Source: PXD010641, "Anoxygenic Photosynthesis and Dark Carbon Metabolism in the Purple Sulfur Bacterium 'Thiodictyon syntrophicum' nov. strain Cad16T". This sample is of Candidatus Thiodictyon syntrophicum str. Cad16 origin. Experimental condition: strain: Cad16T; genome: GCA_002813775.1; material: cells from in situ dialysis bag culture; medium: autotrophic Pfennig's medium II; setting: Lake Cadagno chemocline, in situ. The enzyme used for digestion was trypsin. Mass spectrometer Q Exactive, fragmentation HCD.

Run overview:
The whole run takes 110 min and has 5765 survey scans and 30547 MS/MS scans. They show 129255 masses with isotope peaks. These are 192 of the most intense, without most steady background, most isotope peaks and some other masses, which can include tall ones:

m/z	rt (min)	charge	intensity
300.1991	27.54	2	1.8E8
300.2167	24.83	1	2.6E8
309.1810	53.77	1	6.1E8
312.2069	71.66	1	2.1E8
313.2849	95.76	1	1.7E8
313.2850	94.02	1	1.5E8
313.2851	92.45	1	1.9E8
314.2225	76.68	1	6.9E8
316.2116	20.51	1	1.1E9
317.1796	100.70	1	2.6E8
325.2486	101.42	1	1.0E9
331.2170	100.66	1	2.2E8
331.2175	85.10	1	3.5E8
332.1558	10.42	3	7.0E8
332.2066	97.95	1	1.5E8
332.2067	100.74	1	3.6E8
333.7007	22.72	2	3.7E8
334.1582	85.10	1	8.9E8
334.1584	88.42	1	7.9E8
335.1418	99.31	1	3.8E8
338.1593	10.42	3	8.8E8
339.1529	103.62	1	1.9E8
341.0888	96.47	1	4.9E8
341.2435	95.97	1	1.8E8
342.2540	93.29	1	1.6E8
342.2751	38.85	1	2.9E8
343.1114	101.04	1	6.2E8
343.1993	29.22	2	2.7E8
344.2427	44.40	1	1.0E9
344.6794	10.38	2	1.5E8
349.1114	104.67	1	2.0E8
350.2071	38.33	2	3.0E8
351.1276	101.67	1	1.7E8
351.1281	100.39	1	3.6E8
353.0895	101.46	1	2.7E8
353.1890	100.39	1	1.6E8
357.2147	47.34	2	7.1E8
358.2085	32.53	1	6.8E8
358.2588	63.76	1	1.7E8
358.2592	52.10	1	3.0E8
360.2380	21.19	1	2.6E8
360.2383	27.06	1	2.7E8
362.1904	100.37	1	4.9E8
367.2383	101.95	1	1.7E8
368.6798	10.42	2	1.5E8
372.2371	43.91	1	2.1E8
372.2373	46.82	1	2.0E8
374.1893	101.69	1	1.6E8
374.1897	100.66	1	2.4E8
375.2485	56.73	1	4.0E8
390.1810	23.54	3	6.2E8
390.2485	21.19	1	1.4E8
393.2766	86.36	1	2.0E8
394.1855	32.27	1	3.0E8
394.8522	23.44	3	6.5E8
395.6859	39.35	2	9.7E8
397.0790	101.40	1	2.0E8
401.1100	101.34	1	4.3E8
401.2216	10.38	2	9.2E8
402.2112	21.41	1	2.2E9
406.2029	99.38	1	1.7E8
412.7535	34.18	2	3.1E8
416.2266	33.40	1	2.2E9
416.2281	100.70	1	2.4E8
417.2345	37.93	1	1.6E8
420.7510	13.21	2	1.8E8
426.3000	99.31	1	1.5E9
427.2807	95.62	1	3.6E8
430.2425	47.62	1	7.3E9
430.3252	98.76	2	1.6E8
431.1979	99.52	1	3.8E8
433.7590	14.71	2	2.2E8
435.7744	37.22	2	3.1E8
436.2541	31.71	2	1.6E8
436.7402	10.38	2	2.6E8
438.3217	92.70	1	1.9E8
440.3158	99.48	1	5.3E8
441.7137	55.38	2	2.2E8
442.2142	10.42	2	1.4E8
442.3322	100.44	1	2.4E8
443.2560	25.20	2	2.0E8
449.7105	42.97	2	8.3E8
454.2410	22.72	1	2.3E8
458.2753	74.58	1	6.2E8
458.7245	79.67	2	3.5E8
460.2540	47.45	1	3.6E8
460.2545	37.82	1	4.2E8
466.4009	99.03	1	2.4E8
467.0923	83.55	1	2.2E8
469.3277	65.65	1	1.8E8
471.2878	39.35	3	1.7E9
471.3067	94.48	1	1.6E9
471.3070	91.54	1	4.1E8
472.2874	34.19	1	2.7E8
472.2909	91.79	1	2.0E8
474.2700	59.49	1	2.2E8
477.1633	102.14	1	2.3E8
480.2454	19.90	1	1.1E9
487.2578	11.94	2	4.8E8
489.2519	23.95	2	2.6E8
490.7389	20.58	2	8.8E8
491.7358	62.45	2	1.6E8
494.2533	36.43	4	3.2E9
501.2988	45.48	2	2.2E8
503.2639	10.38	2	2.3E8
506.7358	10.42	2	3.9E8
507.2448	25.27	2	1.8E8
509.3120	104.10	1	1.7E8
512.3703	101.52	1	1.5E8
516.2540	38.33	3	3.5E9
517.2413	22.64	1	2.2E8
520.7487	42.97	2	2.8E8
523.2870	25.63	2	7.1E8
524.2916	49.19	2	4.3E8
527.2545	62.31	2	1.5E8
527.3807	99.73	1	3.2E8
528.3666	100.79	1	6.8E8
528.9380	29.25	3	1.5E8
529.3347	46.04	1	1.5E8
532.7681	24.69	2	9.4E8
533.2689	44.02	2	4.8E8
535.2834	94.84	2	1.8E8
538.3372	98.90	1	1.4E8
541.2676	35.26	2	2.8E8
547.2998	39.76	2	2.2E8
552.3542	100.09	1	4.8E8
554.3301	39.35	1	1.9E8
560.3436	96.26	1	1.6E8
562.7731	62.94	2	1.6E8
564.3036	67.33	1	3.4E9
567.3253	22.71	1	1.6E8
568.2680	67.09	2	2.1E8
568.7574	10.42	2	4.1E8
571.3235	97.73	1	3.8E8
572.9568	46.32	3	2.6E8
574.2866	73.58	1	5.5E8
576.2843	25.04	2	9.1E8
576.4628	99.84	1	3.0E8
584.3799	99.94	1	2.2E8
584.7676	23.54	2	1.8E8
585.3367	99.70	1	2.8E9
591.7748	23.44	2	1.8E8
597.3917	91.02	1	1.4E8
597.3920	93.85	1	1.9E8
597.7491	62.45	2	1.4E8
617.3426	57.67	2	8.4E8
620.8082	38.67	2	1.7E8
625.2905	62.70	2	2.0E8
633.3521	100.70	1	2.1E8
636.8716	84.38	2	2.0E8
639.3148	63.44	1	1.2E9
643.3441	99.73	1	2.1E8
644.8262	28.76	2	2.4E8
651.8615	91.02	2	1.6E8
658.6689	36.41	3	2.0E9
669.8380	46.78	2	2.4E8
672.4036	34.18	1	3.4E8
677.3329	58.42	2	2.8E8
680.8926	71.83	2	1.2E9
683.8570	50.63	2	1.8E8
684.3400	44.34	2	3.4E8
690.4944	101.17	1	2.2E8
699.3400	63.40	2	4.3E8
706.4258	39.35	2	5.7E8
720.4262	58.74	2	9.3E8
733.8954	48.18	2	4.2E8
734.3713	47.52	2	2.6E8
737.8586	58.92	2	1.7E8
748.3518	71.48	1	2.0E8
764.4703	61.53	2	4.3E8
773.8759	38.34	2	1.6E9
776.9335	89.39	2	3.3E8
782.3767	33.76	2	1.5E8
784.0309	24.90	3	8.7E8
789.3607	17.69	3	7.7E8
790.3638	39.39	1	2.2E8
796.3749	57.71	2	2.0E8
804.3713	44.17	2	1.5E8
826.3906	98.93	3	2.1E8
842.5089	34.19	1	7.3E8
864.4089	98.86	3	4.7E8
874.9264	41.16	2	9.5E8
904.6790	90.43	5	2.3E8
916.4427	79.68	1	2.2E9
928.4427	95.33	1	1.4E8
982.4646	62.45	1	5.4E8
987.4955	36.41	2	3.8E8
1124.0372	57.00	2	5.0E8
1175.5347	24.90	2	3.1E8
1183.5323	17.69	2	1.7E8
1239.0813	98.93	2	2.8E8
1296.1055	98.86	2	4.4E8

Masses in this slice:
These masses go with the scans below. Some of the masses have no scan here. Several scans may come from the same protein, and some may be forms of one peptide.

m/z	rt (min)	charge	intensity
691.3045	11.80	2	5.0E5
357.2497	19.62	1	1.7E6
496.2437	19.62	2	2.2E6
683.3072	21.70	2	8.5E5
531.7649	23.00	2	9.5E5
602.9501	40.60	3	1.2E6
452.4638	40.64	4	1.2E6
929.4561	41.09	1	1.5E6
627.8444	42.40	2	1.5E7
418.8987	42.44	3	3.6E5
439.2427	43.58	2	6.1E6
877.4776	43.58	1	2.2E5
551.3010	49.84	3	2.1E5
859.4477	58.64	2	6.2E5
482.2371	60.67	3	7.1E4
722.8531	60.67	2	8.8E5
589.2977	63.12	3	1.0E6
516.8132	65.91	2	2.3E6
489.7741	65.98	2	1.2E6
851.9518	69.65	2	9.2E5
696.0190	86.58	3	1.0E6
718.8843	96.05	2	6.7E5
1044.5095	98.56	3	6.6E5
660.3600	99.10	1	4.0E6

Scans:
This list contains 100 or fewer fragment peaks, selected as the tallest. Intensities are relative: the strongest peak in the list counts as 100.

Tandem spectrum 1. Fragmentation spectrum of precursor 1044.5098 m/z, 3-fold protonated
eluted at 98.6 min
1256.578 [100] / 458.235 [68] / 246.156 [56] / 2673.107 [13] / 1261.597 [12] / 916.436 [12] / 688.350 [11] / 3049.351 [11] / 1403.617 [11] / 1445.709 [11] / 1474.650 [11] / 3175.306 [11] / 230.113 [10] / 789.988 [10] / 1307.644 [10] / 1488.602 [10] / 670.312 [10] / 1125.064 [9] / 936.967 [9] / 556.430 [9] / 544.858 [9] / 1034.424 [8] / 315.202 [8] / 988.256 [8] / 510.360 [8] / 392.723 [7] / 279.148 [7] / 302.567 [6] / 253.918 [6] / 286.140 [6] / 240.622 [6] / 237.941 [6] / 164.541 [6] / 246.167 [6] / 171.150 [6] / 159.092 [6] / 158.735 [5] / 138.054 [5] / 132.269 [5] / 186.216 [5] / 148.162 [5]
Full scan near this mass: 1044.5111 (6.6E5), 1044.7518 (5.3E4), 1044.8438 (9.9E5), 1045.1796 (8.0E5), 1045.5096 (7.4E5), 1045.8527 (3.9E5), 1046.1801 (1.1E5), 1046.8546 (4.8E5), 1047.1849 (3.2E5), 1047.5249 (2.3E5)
Fragment ions:
y(2)+ +AR 246.156
y(4)+ +PD 458.235
y(8)+ 916.436
y(12)+ 1256.578
y(13)+ +M[Oxidation] 1403.617
y(14)+ +A 1474.650
b(3)+ +ATG 230.113
b(12)+ 1261.597
b(14)+ +IA 1445.709
Suggested sequence: ATGIFALDEIDDIAIVAM[Oxidation]PDGATLEDPDAR (0.90)
From: Phage tail protein (THSYN_15330, A0A2K8U9E4, Candidatus Thiodictyon)

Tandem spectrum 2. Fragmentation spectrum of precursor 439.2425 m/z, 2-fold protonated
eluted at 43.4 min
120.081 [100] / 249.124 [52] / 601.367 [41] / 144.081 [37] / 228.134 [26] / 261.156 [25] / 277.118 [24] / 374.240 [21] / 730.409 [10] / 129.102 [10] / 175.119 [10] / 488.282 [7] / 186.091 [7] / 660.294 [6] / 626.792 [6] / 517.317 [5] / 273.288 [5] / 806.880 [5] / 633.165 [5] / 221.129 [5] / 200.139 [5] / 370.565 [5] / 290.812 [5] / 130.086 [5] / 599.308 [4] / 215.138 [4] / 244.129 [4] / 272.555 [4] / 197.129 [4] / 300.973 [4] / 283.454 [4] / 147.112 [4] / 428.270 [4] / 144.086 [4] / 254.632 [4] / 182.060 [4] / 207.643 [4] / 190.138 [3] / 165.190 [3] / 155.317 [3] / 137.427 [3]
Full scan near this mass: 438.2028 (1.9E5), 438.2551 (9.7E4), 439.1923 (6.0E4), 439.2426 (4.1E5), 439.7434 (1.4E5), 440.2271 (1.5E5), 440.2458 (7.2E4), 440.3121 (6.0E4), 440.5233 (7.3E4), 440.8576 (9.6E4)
Fragment ions:
y(1)+ +K 147.112
y(2)+ +N 261.156
y(3)+ +I 374.240
y(4)+ +N 488.282
y(5)+ +I 601.367
y(6)+ +E 730.409
b(2)+ +FE 277.118
y(1)-H2O+ 129.102
y(1)-NH3+ 130.086
y(2)-NH3+ 244.129
a(2)+ 249.124
internal IN-CO 200.139
internal IN 228.134
Imm-F 120.081
Suggested sequence: FEININK (0.99)
From: Phage tail protein (THSYN_15330, A0A2K8U9E4, Candidatus Thiodictyon)

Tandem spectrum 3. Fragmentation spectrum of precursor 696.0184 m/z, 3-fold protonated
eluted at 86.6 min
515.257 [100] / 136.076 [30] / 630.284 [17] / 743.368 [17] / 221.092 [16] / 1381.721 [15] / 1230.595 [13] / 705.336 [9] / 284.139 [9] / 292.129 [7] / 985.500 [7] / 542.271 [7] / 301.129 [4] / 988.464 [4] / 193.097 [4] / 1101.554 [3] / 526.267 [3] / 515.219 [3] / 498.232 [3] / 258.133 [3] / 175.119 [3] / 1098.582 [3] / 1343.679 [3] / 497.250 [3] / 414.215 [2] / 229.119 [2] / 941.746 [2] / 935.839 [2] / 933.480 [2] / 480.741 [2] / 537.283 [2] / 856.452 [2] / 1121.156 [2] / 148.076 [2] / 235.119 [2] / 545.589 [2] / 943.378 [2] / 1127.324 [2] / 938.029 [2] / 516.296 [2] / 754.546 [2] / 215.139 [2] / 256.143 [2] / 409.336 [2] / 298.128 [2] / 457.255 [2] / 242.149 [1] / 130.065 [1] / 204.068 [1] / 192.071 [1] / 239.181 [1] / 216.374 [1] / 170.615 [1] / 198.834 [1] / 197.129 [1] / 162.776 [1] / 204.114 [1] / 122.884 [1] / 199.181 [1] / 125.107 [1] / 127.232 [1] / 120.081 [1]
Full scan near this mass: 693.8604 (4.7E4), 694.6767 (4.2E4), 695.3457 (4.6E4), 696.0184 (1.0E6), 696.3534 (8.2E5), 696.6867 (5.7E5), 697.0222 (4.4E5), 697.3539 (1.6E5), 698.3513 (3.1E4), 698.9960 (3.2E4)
Fragment ions:
y(1)+ +R 175.119
y(4)+ +PNE 515.257
y(4)++ 258.133
y(5)+ +D 630.284
y(6)+ +L 743.368
y(7)+ +I 856.452
y(8)+ +E 985.500
y(9)+ +I 1098.582
y(11)+ +PW 1381.721
y(15)++ 933.480
b(2)+ +YG 221.092
b(3)+ +A 292.129
b(6)+ +LYH 705.336
b(8)+ +PW 988.464
b(9)+ +I 1101.554
b(10)+ +E 1230.595
b(11)+ +I 1343.679
y(4)-H2O+ 497.250
y(4)-NH3+ 498.232
b(9)-H2O++ 542.271
a(2)+ 193.097
internal LD 229.119
internal HP 235.119
internal GAL 242.149
internal PW-CO 256.143
internal PW 284.139
internal YH 301.129
internal LYH 414.215
internal PWIE 526.267
Imm-Y 136.076
Suggested sequence: YGALYHPWIEILDPNER (0.98)
From: Phage tail protein (THSYN_15330, A0A2K8U9E4, Candidatus Thiodictyon)

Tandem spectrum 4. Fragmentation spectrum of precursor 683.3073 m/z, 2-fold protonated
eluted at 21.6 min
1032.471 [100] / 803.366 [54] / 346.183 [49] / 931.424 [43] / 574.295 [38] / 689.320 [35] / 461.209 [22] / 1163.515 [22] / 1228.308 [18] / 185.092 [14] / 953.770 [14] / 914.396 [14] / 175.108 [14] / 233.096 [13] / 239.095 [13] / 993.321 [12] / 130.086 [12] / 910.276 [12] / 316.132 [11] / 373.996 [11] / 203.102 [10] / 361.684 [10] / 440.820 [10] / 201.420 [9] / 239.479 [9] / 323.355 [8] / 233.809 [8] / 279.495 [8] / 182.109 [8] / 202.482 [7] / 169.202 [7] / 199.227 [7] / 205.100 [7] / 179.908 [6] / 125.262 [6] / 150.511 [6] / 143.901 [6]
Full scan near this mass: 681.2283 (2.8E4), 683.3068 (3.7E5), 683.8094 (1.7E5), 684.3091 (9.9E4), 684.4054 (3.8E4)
Fragment ions:
y(3)+ +NGR 346.183
y(4)+ +D 461.209
y(5)+ +L 574.295
y(6)+ +D 689.320
y(7)+ +N 803.366
y(8)+ +Q 931.424
y(9)+ +T 1032.471
y(10)+ +M 1163.515
b(2)+ +TT 203.102
y(8)-NH3+ 914.396
b(2)-H2O+ 185.092
b(3)-H2O+ 316.132
a(2)+ 175.108
internal TM-CO 205.100
internal TM 233.096
Suggested sequence: TTMTQNDLDNGR (0.99)
From: Phage tail protein (THSYN_15330, A0A2K8U9E4, Candidatus Thiodictyon)

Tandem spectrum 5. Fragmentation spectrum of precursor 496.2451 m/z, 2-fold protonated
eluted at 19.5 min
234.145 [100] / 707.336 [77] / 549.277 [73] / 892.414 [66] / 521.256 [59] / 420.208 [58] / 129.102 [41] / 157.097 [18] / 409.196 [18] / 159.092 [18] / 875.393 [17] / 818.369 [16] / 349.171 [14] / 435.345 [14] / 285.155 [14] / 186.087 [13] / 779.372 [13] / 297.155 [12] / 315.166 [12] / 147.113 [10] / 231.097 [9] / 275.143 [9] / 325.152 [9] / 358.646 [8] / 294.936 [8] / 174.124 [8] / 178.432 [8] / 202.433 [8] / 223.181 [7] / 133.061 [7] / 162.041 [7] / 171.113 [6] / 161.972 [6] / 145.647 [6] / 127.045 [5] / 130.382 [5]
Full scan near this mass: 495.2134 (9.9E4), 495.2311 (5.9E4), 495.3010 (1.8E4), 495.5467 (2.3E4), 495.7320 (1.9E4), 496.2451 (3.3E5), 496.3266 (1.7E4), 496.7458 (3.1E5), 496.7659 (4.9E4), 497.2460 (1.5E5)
Fragment ions:
y(1)+ +K 147.113
y(2)+ +S 234.145
y(3)+ +D 349.171
y(4)+ +A 420.208
y(5)+ +T 521.256
y(6)+ +W 707.336
y(8)+ +GQ 892.414
b(2)+ +VG 157.097
b(3)+ +Q 285.155
y(7)-NH3+ 818.369
y(7)-H2O++ 409.196
y(8)-NH3+ 875.393
a(2)+ 129.102
internal GQ 186.087
Imm-W 159.092
Suggested sequence: VGQWTADSK (0.99)
From: Phage tail protein (THSYN_15330, A0A2K8U9E4, Candidatus Thiodictyon)

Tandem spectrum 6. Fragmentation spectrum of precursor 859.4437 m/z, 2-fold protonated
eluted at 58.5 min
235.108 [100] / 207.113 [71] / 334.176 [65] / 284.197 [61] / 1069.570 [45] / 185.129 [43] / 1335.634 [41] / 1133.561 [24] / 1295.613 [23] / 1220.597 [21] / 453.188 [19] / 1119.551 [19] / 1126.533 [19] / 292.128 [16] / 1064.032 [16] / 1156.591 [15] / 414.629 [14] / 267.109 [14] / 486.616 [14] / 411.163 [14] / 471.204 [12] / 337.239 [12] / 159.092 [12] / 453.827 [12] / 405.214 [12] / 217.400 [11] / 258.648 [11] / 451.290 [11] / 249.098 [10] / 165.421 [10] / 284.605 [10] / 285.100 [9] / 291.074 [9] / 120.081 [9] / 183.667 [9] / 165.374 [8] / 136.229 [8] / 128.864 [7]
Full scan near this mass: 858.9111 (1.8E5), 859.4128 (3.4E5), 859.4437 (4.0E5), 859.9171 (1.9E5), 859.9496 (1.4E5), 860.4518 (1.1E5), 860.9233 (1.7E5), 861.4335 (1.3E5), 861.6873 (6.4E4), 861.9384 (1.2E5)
Fragment ions:
y(11)+ 1220.597
y(12)+ +D 1335.634
b(2)+ +IA 185.129
b(3)+ +V 284.197
y(11)-CH4SO+ 1156.591
Suggested sequence: IAVVDGPLNSSM[Oxidation]TEIR (0.85)
From: Phage tail protein (THSYN_15330, A0A2K8U9E4, Candidatus Thiodictyon)

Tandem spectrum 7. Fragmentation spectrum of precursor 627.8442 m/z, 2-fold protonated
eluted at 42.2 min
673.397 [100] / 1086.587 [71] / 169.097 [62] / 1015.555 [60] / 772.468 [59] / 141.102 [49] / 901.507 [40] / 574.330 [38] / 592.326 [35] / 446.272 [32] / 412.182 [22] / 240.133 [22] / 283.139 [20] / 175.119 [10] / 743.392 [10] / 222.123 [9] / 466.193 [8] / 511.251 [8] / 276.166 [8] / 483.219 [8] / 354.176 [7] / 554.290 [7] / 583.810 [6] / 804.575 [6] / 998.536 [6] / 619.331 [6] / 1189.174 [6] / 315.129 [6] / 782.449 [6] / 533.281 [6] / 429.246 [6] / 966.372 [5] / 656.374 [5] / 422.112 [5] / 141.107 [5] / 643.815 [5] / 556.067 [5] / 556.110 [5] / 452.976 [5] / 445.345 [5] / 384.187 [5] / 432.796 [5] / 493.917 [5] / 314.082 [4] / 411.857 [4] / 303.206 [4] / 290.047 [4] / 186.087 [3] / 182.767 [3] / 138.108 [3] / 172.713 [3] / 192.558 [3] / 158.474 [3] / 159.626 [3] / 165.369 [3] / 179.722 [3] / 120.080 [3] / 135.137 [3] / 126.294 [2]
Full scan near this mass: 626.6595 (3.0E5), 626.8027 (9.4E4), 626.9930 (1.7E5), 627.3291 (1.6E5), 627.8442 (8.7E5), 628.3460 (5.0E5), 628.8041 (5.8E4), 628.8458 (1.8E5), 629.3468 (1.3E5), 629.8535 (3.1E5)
Fragment ions:
y(1)+ +R 175.119
y(2)+ +T 276.166
y(4)+ +GL 446.272
y(5)+ +Q 574.330
y(6)+ +V 673.397
y(7)+ +V 772.468
y(8)+ +E 901.507
y(9)+ +N 1015.555
y(10)+ +A 1086.587
y(11)++ +P 592.326
b(2)+ +AP 169.097
b(3)+ +A 240.133
b(4)+ +N 354.176
b(5)+ +E 483.219
y(4)-NH3+ 429.246
y(6)-NH3+ 656.374
y(11)-NH3++ 583.810
b(3)-H2O+ 222.123
b(5)-NH3+ 466.193
a(2)+ 141.102
parent-NH3++ 619.331
internal AN 186.087
internal PAN 283.139
internal ANE 315.129
internal PANE 412.182
internal PANEV 511.251
Suggested sequence: APANEVVQGLTR (0.99)
From: Phage tail protein (THSYN_15330, A0A2K8U9E4, Candidatus Thiodictyon)

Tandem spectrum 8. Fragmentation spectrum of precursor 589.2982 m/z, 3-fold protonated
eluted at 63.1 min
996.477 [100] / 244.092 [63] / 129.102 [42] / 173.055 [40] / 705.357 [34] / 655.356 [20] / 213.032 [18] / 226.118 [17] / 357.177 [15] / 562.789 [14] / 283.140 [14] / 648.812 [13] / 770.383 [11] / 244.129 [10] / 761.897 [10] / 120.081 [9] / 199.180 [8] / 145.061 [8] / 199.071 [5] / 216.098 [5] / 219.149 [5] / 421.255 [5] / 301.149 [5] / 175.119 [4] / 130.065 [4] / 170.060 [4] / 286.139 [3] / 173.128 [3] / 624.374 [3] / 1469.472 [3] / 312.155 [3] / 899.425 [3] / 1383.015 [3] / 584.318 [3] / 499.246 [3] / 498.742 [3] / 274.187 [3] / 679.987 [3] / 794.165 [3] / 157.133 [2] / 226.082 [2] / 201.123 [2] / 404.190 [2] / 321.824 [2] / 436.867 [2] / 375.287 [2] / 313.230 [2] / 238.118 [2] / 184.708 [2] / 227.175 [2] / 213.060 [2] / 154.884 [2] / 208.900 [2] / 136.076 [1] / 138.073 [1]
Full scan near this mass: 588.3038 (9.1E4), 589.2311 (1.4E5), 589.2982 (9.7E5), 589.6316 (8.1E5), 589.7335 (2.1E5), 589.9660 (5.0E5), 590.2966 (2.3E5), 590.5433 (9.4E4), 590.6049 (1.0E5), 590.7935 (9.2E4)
Fragment ions:
y(1)+ +R 175.119
y(2)+ +V 274.187
y(3)+ +F 421.255
y(4)+ +Y 584.318
y(5)+ +A 655.356
y(6)+ +D 770.383
y(7)+ +E 899.425
y(8)+ +P 996.477
y(8)++ 498.742
y(9)++ +K 562.789
y(11)++ +GD 648.812
y(12)++ +L 705.357
y(13)++ +L 761.897
b(2)+ +DG 173.055
b(3)+ +A 244.092
b(4)+ +L 357.177
b(3)-H2O+ 226.082
a(2)+ 145.061
a(3)+ 216.098
internal LL-CO 199.180
internal LL 227.175
internal DK 244.129
internal LGD 286.139
internal GDK 301.149
Imm-F 120.081
Imm-Y 136.076
y(8)++ 13C 499.246
Suggested sequence: DGALLGDKPEDAYFVR (0.99)
From: Phage tail protein (THSYN_15330, A0A2K8U9E4, Candidatus Thiodictyon)

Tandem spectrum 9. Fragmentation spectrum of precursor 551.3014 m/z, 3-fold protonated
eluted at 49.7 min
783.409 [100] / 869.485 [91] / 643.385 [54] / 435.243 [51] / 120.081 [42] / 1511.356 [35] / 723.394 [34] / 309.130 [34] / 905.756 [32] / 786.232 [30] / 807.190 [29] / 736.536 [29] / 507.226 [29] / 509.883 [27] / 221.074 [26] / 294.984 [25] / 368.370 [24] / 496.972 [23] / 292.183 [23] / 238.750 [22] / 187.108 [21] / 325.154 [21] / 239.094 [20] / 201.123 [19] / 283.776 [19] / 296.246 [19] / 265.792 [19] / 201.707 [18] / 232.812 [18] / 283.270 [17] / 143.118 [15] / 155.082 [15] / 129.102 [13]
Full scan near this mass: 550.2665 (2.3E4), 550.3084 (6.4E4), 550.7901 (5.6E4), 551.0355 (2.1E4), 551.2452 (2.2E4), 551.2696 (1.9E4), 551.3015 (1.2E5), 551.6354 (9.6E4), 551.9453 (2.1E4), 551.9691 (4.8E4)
Fragment ions:
y(6)+ 643.385
y(8)+ +PE 869.485
y(8)++ 435.243
b(7)+ 783.409
Suggested sequence: GRQDVLNPEGINALR (0.60)
From: Phage tail protein (THSYN_15330, A0A2K8U9E4, Candidatus Thiodictyon), if the peptide is right

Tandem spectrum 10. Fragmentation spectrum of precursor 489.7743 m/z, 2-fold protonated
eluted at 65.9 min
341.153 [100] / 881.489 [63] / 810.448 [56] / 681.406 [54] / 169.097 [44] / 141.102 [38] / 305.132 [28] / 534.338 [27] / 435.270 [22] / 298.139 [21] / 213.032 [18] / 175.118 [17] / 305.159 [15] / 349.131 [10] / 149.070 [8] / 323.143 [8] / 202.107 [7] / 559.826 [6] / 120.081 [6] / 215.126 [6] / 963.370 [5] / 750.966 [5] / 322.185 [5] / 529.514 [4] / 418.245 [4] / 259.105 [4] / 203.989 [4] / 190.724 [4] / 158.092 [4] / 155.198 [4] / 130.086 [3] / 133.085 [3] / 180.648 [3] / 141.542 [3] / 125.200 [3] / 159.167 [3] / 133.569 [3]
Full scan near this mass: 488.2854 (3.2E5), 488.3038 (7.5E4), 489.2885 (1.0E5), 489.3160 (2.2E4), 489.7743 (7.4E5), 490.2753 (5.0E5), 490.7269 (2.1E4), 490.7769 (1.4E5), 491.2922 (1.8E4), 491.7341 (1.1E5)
Fragment ions:
y(1)+ +R 175.118
y(2)+ +F 322.185
y(3)+ +I 435.270
y(4)+ +V 534.338
y(5)+ +F 681.406
y(6)+ +E 810.448
y(7)+ +A 881.489
b(2)+ +PA 169.097
b(3)+ +E 298.139
y(1)-NH3+ 158.092
y(2)-NH3+ 305.159
y(3)-NH3+ 418.245
a(2)+ 141.102
Imm-F 120.081
Suggested sequence: PAEFVIFR (0.99)
From: Phage tail protein (THSYN_15330, A0A2K8U9E4, Candidatus Thiodictyon)

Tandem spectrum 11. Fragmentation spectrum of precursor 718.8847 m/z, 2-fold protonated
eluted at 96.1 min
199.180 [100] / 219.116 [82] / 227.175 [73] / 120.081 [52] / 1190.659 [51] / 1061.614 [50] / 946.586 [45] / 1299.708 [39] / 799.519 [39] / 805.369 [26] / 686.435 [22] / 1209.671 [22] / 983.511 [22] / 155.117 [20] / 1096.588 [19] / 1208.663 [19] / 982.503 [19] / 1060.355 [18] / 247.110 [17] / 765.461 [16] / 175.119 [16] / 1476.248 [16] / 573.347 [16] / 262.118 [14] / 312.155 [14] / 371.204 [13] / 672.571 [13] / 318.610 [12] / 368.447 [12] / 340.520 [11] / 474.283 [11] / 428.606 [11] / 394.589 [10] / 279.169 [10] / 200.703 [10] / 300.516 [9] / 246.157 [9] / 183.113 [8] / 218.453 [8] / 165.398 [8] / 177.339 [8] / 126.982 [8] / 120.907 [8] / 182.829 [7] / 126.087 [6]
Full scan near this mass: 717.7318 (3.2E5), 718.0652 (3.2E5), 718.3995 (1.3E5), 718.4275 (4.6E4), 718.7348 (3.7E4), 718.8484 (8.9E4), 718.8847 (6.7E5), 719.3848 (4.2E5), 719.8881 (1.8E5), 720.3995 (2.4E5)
Fragment ions:
y(1)+ +R 175.119
y(3)+ +LW 474.283
y(4)+ +V 573.347
y(5)+ +L 686.435
y(6)+ +L 799.519
y(7)+ +F 946.586
y(8)+ +D 1061.614
y(9)+ +E 1190.659
b(2)+ +M[Oxidation]V 247.110
b(2)-CH4SO+ 183.113
b(3)-CH4SO+ 312.155
a(2)+ 219.116
Imm-F 120.081
Suggested sequence: M[Oxidation]VEDFLLVLWR (0.99)
From: Phage tail protein (THSYN_15330, A0A2K8U9E4, Candidatus Thiodictyon)

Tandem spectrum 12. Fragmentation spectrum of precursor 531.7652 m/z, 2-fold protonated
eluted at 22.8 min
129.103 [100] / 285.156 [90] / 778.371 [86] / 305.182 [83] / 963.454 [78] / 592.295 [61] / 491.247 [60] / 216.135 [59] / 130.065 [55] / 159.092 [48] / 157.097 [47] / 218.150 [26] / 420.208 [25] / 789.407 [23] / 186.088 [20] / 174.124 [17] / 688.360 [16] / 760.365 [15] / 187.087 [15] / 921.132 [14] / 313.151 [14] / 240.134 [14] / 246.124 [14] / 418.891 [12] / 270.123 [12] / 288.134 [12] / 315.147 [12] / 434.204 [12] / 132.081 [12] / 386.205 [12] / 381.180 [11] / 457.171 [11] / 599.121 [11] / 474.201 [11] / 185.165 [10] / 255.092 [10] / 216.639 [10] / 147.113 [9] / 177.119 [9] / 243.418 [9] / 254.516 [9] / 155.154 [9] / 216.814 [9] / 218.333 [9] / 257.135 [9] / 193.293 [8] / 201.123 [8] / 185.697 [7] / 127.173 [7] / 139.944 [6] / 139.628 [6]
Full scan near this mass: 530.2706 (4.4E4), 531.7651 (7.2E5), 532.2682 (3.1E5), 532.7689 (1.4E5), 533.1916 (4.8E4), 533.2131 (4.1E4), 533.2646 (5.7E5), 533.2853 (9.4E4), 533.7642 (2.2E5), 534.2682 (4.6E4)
Relative to scan 5, the neutral mass is about 71.04 Da heavier. Recurring here: that scan's b(2)+ and b(3)+. Moved by the same mass: that scan's y(1)+ to 218.150 (y(2)+ here), y(2)+ to 305.182 (y(3)+ here), y(3)+ to 420.208 (y(4)+ here), y(4)+ to 491.247 (y(5)+ here), y(5)+ to 592.295 (y(6)+ here).
Fragment ions:
y(2)+ +KA 218.150
y(3)+ +S 305.182
y(4)+ +D 420.208
y(5)+ +A 491.247
y(5)++ 246.124
y(6)+ +T 592.295
y(7)+ +W 778.371
y(9)+ +GQ 963.454
b(2)+ +VG 157.097
b(3)+ +Q 285.156
y(2)-NH3+ 201.123
y(7)-H2O+ 760.365
y(7)-NH3++ 381.180
a(2)+ 129.103
internal GQ 186.088
internal SK 216.135
internal WT-H2O 270.123
internal WT 288.134
internal QW 315.147
internal WTAD 474.201
Imm-W 159.092
Suggested sequence: VGQWTADSKA (0.99)
From: Phage tail protein (THSYN_15330, A0A2K8U9E4, Candidatus Thiodictyon)

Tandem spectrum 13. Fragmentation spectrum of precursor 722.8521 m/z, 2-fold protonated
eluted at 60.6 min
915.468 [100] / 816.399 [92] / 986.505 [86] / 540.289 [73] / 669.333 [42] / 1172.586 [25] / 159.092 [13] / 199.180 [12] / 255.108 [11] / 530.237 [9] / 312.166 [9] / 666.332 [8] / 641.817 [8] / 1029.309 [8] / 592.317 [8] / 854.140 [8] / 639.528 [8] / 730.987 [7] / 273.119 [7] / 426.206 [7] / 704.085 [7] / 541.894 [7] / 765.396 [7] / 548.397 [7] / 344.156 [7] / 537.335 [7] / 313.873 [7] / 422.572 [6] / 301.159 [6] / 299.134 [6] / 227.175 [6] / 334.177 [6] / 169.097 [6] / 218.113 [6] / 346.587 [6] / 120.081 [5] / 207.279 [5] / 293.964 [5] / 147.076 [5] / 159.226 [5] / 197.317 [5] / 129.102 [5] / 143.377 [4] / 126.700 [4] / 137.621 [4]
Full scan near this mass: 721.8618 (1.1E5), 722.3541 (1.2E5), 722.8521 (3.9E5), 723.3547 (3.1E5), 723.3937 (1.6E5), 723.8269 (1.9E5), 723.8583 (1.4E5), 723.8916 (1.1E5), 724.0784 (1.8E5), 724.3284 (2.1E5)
Fragment ions:
y(5)+ 540.289
y(6)+ +E 669.333
y(7)+ +F 816.399
y(8)+ +V 915.468
y(9)+ +A 986.505
y(10)+ +W 1172.586
b(3)+ +GSQ 273.119
b(5)+ +WA 530.237
y(3)-NH3+ 312.166
y(4)-NH3+ 426.206
y(11)-H2O++ 641.817
b(3)-H2O+ 255.108
Imm-F 120.081
Imm-W 159.092
Suggested sequence: GSQWAVFEPNGPR (0.99)
From: Phage tail protein (THSYN_15330, A0A2K8U9E4, Candidatus Thiodictyon)

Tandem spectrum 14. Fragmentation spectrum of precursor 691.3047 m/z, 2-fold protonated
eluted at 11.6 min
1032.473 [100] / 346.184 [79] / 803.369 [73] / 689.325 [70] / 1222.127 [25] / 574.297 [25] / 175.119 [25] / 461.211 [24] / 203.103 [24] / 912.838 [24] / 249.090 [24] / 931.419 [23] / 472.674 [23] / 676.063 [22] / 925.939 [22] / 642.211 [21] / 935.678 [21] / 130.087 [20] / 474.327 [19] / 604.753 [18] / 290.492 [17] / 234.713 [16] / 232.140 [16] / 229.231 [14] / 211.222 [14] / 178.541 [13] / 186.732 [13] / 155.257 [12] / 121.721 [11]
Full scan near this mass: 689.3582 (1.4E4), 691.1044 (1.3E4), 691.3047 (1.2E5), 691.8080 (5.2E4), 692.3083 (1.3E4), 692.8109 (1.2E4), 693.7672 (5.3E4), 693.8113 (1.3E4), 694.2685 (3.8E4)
Relative to scan 4, this peptide measures about 15.99 Da heavier. Recurring here: that scan's b(2)+, y(3)+, y(4)+, y(5)+, y(6)+, y(7)+, y(8)+ and y(9)+.
Fragment ions:
y(1)+ +R 175.119
y(2)+ +G 232.140
y(3)+ +N 346.184
y(4)+ +D 461.211
y(5)+ +L 574.297
y(6)+ +D 689.325
y(7)+ +N 803.369
y(8)+ +Q 931.419
y(9)+ +T 1032.473
b(2)+ +TT 203.103
internal TM[Oxidation] 249.090
Suggested sequence: TTM[Oxidation]TQNDLDNGR (0.99)
From: Phage tail protein (THSYN_15330, A0A2K8U9E4, Candidatus Thiodictyon)

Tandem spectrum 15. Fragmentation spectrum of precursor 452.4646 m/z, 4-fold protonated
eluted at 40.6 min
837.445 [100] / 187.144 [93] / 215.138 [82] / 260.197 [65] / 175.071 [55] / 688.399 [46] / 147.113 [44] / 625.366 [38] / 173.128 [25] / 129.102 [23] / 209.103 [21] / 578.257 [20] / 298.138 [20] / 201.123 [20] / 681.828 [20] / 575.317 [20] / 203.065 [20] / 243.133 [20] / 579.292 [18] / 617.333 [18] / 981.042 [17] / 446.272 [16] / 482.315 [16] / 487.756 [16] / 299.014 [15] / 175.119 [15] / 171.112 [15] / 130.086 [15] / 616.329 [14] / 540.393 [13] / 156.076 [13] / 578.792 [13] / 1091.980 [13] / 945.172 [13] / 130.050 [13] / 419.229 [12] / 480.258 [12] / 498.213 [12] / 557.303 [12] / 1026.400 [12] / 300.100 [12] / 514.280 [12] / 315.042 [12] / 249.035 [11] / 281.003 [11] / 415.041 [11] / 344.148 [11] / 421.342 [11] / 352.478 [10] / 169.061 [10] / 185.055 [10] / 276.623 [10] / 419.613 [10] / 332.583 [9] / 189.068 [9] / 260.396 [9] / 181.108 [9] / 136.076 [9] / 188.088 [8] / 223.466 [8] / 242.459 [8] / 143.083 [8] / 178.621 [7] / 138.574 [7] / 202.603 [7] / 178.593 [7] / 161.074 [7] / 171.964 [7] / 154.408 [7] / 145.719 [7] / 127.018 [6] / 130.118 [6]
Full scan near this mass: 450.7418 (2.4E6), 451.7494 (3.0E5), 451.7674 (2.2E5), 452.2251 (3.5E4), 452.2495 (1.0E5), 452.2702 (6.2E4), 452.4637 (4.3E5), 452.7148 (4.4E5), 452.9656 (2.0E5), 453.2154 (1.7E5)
Fragment ions:
y(1)+ +K 147.113
y(2)+ +L 260.197
y(5)+ +HVE 625.366
y(7)+ +PD 837.445
y(7)++ 419.229
y(8)++ +H 487.756
y(12)++ 681.828
b(2)+ +DS 203.065
y(1)-H2O+ 129.102
y(1)-NH3+ 130.086
y(10)-H2O++ 578.792
b(2)-H2O+ 185.055
b(3)-H2O+ 298.138
a(2)+ 175.071
internal PDHVE 578.257
y(10)-H2O++ 13C 579.292
Suggested sequence: DSLEGMEAHPDHVELK (0.90)
From: Phage tail protein (THSYN_15330, A0A2K8U9E4, Candidatus Thiodictyon)

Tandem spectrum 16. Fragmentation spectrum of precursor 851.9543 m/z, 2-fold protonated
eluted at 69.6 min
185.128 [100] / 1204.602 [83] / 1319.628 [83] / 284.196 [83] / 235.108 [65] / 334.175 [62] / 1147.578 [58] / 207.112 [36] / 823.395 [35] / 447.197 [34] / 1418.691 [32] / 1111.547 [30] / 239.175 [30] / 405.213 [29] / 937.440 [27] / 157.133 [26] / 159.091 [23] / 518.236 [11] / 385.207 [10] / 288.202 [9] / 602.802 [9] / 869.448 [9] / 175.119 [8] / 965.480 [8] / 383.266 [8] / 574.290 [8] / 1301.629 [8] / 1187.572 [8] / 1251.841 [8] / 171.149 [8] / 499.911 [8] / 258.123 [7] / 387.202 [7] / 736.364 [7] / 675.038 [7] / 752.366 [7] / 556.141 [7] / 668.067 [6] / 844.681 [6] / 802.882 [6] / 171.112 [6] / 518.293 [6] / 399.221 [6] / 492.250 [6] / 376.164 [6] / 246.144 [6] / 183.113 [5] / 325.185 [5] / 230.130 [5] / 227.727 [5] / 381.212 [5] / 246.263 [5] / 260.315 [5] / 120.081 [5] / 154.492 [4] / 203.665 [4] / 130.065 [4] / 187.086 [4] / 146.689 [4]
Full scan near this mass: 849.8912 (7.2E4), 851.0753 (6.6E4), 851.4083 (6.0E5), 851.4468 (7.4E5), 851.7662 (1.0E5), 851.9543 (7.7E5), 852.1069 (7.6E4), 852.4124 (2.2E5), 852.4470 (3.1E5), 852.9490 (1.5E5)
Fragment ions:
y(1)+ +R 175.119
y(2)+ +I 288.202
y(4)+ +TE 518.293
y(6)+ +SM 736.364
y(7)+ +S 823.395
y(8)+ +N 937.440
y(10)+ +PL 1147.578
y(10)++ 574.290
y(11)+ +G 1204.602
y(11)++ 602.802
y(12)+ +D 1319.628
y(13)+ +V 1418.691
b(2)+ +IA 185.128
b(3)+ +V 284.196
b(4)+ +V 383.266
y(11)-NH3+ 1187.572
a(2)+ 157.133
internal AV 171.112
internal PLN 325.185
internal AVVD 385.207
Suggested sequence: IAVVDGPLNSSMTEIR isolated at M+1 (0.90)
From: Phage tail protein (THSYN_15330, A0A2K8U9E4, Candidatus Thiodictyon)

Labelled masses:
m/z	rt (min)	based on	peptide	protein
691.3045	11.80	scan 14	TTM[Oxidation]TQNDLDNGR	Phage tail protein (A0A2K8U9E4)
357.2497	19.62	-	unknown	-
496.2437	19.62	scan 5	VGQWTADSK	Phage tail protein (A0A2K8U9E4)
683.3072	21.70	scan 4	TTMTQNDLDNGR	Phage tail protein (A0A2K8U9E4)
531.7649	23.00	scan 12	VGQWTADSKA	Phage tail protein (A0A2K8U9E4)
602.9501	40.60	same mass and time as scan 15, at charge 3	DSLEGMEAHPDHVELK	Phage tail protein (A0A2K8U9E4)
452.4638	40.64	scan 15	DSLEGMEAHPDHVELK	Phage tail protein (A0A2K8U9E4)
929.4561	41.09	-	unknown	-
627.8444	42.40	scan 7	APANEVVQGLTR	Phage tail protein (A0A2K8U9E4)
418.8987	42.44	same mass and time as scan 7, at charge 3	APANEVVQGLTR	Phage tail protein (A0A2K8U9E4)
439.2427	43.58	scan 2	FEININK	Phage tail protein (A0A2K8U9E4)
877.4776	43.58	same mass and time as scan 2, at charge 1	FEININK	Phage tail protein (A0A2K8U9E4)
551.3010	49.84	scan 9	GRQDVLNPEGINALR (uncertain)	Phage tail protein (A0A2K8U9E4), if the peptide is right
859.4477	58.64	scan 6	IAVVDGPLNSSM[Oxidation]TEIR	Phage tail protein (A0A2K8U9E4)
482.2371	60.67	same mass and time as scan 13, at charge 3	GSQWAVFEPNGPR	Phage tail protein (A0A2K8U9E4)
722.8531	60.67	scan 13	GSQWAVFEPNGPR	Phage tail protein (A0A2K8U9E4)
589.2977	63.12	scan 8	DGALLGDKPEDAYFVR	Phage tail protein (A0A2K8U9E4)
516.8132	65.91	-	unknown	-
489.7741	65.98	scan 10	PAEFVIFR	Phage tail protein (A0A2K8U9E4)
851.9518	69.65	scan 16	IAVVDGPLNSSMTEIR isolated at M+1	Phage tail protein (A0A2K8U9E4)
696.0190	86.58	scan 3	YGALYHPWIEILDPNER	Phage tail protein (A0A2K8U9E4)
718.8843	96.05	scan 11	M[Oxidation]VEDFLLVLWR	Phage tail protein (A0A2K8U9E4)
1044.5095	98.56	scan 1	ATGIFALDEIDDIAIVAM[Oxidation]PDGATLEDPDAR	Phage tail protein (A0A2K8U9E4)
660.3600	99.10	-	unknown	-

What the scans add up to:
- Scans 1, 2, 3, 4, 5, 6, 7, 8, 10, 11, 12, 13, 14, 15 and 16: 13 peptides of Phage tail protein (THSYN_15330, A0A2K8U9E4, Candidatus Thiodictyon). These scans cover residues 329-374, 392-407, 417-433, 467-485, 540-552, 560-586, 590-601 and 613-630 of its 630 residues. Scan 9 may belong here too.